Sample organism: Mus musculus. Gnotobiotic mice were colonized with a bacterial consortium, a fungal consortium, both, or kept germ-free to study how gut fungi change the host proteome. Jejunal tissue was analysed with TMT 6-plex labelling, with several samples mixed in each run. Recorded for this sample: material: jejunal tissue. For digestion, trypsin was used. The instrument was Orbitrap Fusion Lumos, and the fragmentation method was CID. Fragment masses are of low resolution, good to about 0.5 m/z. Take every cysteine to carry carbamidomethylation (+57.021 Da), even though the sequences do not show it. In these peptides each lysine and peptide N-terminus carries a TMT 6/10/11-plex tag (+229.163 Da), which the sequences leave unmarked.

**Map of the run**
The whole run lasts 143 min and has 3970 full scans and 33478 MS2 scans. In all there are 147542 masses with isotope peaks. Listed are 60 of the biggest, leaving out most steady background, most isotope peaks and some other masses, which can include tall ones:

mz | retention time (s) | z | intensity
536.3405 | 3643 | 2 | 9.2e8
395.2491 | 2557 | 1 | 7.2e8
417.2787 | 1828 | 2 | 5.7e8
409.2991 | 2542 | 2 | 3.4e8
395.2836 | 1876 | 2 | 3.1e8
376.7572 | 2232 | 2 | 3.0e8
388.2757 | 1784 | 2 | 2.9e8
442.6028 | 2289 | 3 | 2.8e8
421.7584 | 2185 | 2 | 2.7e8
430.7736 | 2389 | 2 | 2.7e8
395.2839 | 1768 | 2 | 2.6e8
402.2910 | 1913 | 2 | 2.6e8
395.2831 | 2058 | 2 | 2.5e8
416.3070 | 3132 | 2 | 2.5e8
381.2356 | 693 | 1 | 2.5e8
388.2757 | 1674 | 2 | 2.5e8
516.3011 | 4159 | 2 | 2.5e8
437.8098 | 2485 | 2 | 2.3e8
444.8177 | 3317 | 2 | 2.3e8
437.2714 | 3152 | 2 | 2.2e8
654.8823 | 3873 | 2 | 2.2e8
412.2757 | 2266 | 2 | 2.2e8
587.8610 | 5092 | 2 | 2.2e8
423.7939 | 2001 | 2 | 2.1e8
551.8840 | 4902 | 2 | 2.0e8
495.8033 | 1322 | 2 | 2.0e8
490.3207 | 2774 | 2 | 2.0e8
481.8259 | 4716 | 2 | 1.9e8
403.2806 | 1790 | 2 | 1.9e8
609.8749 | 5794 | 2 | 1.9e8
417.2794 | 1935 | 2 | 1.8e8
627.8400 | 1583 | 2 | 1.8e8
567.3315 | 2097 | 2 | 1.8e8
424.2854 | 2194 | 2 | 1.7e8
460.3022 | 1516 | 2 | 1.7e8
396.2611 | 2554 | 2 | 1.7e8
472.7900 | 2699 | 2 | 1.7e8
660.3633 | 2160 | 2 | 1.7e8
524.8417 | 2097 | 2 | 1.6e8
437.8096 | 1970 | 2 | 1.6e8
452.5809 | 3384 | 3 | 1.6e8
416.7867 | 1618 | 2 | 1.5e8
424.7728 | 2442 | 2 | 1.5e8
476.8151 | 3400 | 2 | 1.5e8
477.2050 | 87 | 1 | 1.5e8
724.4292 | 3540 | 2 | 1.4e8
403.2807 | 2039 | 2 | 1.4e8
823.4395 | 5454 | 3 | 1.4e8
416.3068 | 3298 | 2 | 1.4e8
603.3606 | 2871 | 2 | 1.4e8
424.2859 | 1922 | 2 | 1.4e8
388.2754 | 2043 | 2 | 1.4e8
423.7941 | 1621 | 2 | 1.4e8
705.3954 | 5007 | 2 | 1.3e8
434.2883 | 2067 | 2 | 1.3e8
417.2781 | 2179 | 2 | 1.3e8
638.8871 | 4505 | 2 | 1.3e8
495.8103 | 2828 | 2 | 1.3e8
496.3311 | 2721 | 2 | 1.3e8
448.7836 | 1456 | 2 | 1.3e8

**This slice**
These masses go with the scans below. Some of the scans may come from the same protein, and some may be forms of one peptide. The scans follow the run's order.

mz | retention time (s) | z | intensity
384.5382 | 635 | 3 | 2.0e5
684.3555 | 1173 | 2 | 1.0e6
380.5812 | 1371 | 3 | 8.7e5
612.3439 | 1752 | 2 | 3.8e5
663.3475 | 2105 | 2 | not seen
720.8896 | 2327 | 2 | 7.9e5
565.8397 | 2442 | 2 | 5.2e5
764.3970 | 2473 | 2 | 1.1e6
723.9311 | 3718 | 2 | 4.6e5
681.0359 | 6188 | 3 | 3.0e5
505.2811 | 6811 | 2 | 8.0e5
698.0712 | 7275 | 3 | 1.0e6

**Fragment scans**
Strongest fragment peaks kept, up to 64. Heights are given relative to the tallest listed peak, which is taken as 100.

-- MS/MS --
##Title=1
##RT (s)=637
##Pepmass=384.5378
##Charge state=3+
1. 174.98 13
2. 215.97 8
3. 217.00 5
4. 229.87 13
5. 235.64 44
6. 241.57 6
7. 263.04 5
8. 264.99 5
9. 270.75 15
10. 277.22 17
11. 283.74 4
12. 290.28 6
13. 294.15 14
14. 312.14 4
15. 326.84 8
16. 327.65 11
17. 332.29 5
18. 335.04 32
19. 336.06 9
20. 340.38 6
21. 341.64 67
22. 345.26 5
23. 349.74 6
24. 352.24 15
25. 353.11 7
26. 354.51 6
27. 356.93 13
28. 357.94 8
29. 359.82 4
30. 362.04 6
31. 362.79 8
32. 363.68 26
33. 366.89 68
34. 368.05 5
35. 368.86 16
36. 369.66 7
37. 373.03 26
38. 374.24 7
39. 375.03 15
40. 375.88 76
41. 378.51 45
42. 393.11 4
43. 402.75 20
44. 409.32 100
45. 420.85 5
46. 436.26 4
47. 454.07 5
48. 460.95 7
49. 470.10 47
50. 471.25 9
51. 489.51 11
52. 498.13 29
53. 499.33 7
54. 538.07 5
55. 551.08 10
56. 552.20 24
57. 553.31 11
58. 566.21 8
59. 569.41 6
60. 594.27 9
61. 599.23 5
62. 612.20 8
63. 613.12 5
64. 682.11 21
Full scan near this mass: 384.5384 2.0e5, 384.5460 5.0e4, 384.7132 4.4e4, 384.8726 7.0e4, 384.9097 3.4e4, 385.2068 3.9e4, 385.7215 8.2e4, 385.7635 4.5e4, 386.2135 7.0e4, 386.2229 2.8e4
Top candidate: HDAEPPTR [good]
Fragment annotation:
- 174.98: y1
- 235.64: y4^2
- 277.22: b3^2
- 341.64: b4^2
- 373.03: y3
- 378.51: parent-H2O^3
- 393.11: y7^2
- 454.07: a2
- 470.10: y4
- 471.25: y4 13C
- 599.23: y5
- 682.11: b4

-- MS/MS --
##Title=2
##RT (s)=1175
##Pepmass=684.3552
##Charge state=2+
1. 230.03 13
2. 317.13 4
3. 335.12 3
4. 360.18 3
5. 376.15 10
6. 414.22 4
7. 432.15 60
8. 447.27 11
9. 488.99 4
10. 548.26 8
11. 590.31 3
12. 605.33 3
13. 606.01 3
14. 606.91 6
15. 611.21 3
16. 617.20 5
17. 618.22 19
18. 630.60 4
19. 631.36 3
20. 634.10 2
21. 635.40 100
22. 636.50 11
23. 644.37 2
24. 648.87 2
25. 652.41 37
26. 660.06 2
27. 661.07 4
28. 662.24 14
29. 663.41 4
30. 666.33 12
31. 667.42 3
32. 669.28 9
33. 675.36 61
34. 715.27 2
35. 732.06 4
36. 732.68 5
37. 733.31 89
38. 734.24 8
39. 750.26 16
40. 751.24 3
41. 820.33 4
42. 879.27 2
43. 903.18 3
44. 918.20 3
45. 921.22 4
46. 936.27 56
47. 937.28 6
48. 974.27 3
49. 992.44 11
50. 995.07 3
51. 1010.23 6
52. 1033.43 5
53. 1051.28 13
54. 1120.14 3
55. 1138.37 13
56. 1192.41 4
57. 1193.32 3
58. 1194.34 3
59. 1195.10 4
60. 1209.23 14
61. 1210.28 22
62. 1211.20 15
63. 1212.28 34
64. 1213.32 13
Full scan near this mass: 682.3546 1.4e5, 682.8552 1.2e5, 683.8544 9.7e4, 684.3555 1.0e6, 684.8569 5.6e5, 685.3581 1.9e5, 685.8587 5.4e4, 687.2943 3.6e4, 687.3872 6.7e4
Top candidate: SDGEDSTAK [firm]
Fragment annotation:
- 317.13: b1
- 376.15: y1
- 414.22: b2-H2O
- 432.15: b2
- 447.27: y2
- 488.99: b3
- 548.26: y3
- 590.31: a4
- 617.20: y4-H2O
- 618.22: b4
- 635.40: y4
- 636.50: y4 13C
- 675.36: parent-H2O^2
- 715.27: b5-H2O
- 733.31: b5
- 734.24: b5 13C
- 750.26: y5
- 751.24: y5 13C
- 820.33: b6
- 879.27: y6
- 903.18: b7-H2O
- 921.22: b7
- 936.27: y7
- 937.28: y7 13C
- 974.27: b8-H2O
- 992.44: b8
- 1033.43: y8-H2O
- 1051.28: y8

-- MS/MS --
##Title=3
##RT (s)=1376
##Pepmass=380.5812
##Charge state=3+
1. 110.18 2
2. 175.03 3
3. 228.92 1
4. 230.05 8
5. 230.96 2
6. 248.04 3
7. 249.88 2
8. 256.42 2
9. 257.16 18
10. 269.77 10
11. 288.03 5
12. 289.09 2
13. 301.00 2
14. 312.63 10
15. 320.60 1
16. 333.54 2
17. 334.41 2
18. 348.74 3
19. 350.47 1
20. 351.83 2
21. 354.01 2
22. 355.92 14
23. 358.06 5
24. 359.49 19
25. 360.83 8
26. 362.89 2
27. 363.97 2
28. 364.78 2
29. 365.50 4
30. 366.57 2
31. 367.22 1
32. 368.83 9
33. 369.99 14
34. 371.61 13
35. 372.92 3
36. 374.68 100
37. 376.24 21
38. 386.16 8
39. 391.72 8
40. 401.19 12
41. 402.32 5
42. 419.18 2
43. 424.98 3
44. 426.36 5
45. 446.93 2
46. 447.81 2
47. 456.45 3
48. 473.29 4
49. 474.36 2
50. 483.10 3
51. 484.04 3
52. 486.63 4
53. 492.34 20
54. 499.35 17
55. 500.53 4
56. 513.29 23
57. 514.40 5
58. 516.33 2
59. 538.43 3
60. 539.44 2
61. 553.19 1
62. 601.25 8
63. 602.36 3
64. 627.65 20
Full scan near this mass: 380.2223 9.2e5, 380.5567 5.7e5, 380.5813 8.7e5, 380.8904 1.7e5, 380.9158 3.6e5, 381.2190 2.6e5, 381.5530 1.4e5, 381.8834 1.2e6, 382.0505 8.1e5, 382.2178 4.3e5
Top candidate: no reliable match

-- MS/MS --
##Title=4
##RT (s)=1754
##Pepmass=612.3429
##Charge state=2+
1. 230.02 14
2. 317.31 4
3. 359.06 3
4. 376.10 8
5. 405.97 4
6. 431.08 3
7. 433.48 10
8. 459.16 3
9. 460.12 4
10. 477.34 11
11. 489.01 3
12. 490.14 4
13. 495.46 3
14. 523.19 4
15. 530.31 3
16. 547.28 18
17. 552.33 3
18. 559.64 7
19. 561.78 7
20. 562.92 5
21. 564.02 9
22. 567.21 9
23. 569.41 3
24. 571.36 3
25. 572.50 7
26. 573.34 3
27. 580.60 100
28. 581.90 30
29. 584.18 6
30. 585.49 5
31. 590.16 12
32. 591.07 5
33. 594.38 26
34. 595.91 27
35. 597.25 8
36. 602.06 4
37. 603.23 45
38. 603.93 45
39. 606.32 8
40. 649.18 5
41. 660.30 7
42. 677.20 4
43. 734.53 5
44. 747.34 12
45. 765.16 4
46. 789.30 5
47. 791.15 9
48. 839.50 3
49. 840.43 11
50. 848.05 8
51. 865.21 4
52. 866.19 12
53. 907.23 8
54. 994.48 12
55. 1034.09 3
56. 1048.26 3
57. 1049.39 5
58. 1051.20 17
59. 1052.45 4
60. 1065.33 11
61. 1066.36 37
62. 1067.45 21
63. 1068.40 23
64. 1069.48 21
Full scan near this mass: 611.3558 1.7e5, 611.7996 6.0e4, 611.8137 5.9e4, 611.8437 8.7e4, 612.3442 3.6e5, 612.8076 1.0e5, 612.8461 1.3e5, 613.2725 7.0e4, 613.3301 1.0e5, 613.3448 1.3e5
Top candidate: SCSINGK [firm]
Fragment annotation:
- 317.31: b1
- 376.10: y1
- 459.16: b2-H2O
- 477.34: b2
- 530.31: y3-NH3
- 547.28: y3
- 564.02: b3
- 603.23: parent-H2O^2
- 677.20: b4
- 747.34: y5
- 791.15: b5
- 907.23: y6

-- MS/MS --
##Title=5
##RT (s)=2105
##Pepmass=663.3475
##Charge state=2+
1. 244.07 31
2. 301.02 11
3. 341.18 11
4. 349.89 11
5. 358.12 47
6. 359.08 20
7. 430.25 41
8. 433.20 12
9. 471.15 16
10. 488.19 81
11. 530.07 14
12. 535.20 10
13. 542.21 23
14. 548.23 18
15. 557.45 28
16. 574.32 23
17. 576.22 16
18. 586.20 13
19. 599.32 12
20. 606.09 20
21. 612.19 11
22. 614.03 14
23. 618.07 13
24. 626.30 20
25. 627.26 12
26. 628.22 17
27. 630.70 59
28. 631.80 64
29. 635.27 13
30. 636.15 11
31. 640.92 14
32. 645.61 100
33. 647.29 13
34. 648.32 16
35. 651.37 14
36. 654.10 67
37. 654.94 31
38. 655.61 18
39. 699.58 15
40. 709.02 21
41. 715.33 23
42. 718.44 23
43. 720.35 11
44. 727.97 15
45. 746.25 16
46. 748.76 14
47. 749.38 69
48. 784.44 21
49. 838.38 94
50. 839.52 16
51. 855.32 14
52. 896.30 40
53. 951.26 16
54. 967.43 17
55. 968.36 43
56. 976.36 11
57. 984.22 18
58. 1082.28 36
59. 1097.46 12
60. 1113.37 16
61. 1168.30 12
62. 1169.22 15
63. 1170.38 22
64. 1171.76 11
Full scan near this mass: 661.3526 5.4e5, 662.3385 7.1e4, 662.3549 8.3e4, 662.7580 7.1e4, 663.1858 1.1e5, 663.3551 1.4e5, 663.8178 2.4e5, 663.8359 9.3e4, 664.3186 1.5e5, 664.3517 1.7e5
Top candidate: AEPVPDESPR [firm]
Fragment annotation:
- 301.02: b1
- 341.18: y3-H2O
- 430.25: b2
- 471.15: y4-NH3
- 488.19: y4
- 586.20: y5-NH3
- 626.30: b4
- 654.10: parent-H2O^2
- 838.38: b6
- 839.52: b6 13C
- 896.30: y8
- 967.43: b7

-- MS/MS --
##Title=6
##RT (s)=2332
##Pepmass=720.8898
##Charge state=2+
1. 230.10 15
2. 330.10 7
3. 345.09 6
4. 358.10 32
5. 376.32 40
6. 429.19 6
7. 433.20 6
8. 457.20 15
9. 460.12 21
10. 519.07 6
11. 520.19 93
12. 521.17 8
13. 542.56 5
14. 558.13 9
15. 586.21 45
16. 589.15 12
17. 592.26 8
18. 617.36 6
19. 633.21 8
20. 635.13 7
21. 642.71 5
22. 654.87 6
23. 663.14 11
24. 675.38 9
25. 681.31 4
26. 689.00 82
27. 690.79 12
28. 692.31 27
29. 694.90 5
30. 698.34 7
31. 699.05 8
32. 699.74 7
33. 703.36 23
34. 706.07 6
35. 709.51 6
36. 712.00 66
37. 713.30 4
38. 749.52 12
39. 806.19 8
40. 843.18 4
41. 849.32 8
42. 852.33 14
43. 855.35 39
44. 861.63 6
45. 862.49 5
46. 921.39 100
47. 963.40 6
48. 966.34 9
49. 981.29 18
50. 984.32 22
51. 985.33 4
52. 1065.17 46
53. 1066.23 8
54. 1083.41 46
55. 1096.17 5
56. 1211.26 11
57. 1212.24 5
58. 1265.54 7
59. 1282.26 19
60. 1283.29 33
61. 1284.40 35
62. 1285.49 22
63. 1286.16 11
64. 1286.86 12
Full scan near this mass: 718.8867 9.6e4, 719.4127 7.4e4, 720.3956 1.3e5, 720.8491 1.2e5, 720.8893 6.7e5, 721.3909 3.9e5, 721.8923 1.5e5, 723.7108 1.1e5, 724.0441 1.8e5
Top candidate: QVEYGDSGK [firm]
Fragment annotation:
- 330.10: a1
- 358.10: b1
- 376.32: y1
- 429.19: a2
- 433.20: y2
- 457.20: b2
- 520.19: y3
- 521.17: y3 13C
- 558.13: a3
- 586.21: b3
- 617.36: y4-H2O
- 635.13: y4
- 692.31: y5
- 712.00: parent-H2O^2
- 806.19: b5
- 855.35: y6
- 921.39: b6
- 966.34: y7-H2O
- 984.32: y7
- 985.33: y7 13C
- 1083.41: y8

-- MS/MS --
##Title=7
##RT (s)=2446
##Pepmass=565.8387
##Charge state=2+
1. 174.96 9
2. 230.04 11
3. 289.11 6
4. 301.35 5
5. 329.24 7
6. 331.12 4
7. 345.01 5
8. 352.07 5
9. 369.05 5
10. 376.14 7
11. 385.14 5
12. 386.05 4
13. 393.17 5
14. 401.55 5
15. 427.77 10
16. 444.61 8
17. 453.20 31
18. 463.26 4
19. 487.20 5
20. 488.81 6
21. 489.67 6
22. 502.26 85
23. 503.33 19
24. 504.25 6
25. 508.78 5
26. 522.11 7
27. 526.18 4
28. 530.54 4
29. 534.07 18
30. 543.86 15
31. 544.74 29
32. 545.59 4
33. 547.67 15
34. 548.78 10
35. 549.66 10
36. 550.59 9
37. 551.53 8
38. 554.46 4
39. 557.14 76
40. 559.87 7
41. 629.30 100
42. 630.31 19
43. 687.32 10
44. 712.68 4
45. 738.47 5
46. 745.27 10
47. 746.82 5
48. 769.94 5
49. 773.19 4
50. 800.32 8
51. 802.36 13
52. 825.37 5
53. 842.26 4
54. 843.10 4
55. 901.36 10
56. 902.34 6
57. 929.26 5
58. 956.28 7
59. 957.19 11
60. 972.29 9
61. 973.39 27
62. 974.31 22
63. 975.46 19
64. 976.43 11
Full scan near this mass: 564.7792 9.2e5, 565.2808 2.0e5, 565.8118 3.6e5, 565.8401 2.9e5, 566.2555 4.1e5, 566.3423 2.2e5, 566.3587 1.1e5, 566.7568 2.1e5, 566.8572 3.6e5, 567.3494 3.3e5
Top candidate: unknown

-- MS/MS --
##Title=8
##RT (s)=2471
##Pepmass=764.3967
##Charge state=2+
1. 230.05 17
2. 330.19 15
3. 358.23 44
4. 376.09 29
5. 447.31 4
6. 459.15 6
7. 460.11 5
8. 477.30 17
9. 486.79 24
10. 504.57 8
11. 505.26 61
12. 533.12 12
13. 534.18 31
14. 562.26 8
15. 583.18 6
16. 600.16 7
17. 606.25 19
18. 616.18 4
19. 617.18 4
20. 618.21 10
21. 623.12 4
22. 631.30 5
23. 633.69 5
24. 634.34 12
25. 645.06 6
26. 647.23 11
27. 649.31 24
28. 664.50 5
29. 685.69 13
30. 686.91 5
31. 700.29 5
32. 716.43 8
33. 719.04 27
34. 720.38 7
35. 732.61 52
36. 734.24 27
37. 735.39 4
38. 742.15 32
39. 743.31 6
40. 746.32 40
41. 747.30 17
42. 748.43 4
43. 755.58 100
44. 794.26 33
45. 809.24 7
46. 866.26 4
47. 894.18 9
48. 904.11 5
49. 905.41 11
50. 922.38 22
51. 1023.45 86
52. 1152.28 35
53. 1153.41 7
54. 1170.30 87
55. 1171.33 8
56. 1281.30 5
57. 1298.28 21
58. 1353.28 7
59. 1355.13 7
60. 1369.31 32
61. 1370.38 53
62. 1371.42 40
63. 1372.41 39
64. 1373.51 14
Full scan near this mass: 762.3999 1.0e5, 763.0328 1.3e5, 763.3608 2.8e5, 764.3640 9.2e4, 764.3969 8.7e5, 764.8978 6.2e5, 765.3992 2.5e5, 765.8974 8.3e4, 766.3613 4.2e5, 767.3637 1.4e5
Top candidate: QFTQCEEK [firm]
Fragment annotation:
- 330.19: a1
- 358.23: b1
- 376.09: y1
- 477.30: a2
- 505.26: y2 or b2
- 606.25: b3
- 616.18: y3-H2O
- 634.34: y3
- 716.43: b4-H2O
- 734.24: b4
- 735.39: b4 13C
- 755.58: parent-H2O^2
- 794.26: y4
- 866.26: a5
- 894.18: b5
- 905.41: y5-NH3
- 922.38: y5
- 1023.45: y6
- 1152.28: b7
- 1170.30: y7
- 1171.33: y7 13C

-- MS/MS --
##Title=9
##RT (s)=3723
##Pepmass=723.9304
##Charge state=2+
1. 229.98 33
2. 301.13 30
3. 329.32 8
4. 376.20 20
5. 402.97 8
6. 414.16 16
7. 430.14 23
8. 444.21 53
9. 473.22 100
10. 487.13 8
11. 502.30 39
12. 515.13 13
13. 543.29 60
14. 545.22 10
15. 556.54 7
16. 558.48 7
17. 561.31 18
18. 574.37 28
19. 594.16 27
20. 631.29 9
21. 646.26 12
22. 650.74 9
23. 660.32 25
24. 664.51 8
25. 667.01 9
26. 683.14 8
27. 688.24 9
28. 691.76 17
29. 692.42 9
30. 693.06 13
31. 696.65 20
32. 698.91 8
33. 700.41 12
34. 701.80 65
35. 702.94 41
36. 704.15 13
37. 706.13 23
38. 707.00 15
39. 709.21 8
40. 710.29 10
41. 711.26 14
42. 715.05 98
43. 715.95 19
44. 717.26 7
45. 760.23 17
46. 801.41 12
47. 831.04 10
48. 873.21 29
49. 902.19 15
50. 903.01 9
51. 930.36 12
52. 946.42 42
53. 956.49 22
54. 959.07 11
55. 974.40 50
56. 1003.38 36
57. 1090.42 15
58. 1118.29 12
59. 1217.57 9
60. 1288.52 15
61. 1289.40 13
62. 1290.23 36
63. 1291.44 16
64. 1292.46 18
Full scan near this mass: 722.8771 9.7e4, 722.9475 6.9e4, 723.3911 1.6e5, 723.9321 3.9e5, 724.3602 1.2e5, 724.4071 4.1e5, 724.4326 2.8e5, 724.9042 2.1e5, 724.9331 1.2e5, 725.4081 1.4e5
Top candidate: VDTTNLTPK [firm]
Fragment annotation:
- 301.13: a1
- 329.32: b1
- 376.20: y1
- 444.21: b2
- 473.22: y2
- 502.30: y7^2
- 545.22: b3
- 574.37: y3
- 646.26: b4
- 715.05: parent-H2O^2
- 760.23: b5
- 801.41: y5
- 956.49: b7-H2O
- 974.40: b7
- 1003.38: y7

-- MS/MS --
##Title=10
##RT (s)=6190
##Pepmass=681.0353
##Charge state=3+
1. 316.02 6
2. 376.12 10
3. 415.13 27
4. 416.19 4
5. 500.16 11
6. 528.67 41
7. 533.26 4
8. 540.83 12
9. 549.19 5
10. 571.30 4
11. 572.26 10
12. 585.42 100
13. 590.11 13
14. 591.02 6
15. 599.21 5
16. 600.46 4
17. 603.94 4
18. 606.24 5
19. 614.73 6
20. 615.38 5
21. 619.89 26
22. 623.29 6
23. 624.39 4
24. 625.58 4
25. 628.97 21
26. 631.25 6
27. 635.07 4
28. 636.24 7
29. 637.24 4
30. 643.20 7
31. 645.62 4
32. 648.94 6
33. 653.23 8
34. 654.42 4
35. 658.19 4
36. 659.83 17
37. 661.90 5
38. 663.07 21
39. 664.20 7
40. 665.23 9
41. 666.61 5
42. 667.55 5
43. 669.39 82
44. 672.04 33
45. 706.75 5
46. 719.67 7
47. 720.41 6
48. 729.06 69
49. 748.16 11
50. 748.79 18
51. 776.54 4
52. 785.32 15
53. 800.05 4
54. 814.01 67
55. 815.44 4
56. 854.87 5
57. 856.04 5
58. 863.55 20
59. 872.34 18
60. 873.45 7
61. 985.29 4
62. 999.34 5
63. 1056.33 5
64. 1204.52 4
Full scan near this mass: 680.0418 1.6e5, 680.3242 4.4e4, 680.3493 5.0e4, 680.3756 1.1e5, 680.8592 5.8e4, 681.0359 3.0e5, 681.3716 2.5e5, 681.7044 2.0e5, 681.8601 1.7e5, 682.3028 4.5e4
Top candidate: AVATLQGEGLSVTGIVCH [firm]
Fragment annotation:
- 316.02: y2
- 415.13: y3
- 416.19: y3 13C
- 500.16: b8^2
- 528.67: b9^2
- 572.26: b4
- 585.42: b10^2
- 614.73: y12^2
- 619.89: b11-H2O^2
- 628.97: b11^2
- 669.39: b12-H2O^2
- 729.06: b13^2
- 785.32: y7
- 814.01: b15^2
- 863.55: b16^2
- 872.34: y8
- 873.45: y8 13C

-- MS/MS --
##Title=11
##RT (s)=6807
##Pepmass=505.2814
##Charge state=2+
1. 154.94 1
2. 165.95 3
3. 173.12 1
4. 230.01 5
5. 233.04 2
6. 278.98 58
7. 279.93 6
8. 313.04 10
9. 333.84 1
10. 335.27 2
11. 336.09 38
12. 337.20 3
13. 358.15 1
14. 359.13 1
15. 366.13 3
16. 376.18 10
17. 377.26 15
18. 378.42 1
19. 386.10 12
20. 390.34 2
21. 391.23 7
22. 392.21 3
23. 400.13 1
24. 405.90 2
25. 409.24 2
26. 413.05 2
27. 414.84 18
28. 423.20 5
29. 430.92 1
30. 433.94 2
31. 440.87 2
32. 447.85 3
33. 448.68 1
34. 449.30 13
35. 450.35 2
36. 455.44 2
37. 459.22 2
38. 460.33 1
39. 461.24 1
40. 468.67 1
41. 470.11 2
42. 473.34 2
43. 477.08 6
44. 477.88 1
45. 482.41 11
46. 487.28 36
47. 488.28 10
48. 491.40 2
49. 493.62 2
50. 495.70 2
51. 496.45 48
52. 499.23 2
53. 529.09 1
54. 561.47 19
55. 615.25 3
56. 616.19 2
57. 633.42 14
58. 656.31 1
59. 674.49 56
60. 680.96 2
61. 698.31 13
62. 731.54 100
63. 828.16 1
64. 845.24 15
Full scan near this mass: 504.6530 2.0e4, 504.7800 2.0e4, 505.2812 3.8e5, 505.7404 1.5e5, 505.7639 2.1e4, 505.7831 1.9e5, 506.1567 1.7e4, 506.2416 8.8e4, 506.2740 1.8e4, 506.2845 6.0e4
Top candidate: FPSLGPY [good]
Fragment annotation:
- 336.09: y3
- 377.26: b1
- 378.42: b1 13C
- 449.30: y4
- 450.35: y4 13C
- 496.45: parent-H2O^2
- 561.47: b3
- 633.42: y6
- 674.49: b4
- 731.54: b5

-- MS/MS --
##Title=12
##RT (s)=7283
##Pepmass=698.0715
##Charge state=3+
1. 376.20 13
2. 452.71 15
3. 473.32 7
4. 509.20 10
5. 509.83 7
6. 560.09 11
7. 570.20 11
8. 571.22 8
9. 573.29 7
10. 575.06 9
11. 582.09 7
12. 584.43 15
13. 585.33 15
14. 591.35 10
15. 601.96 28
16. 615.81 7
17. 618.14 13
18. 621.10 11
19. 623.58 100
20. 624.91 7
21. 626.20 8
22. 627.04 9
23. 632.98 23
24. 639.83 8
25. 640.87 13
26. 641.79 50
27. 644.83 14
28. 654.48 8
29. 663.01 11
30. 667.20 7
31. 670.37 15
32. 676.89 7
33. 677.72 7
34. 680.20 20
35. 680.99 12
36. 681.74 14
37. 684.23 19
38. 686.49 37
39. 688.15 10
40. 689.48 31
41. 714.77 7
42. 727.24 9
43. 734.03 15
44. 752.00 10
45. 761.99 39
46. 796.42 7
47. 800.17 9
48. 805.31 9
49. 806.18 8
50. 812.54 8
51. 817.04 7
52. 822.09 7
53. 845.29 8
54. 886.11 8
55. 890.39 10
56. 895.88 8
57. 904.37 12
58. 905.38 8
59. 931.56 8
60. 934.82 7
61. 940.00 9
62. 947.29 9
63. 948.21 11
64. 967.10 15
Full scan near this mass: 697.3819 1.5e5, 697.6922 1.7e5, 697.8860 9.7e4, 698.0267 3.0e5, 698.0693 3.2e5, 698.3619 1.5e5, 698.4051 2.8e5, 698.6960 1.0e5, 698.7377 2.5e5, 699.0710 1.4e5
Top candidate: IVYAEVLQGYTPIIGAR [fair]
Fragment annotation:
- 573.29: b8^2
- 601.96: b9^2
- 626.20: y6
- 734.03: b11^2
- 817.04: y15-H2O^2
- 890.39: y8

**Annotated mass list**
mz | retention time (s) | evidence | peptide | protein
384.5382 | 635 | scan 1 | HDAEPPTR | Slc25a24
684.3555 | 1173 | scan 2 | SDGEDSTAK | Clca4a
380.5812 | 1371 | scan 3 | unassigned | -
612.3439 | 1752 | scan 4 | SCSINGK | Sacm1l
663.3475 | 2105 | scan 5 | AEPVPDESPR | a variant or close relative of Clca4a
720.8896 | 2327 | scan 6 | QVEYGDSGK | a variant or close relative of Clca4a
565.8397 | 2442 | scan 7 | unassigned | -
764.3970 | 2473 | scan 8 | QFTQCEEK | Clca4a
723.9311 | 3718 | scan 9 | VDTTNLTPK | Clca4a
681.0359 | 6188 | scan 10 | AVATLQGEGLSVTGIVCH | Dhrs4
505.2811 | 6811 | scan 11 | FPSLGPY | Dhrs4
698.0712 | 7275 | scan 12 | IVYAEVLQGYTPIIGAR (uncertain) | Clca4a, if the peptide is right

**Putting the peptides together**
- Scans 2, 5, 6, 8 and 9: 5 peptides of Calcium-activated chloride channel regulator 4A (Clca4a, Q6Q473) or of its close relatives. Scan 12 may belong here too.
- Scans 10 and 11: 2 peptides of Dehydrogenase/reductase SDR family member 4 (Dhrs4, Q99LB2). These scans cover residues 73-90 and 177-183 of its 279 residues.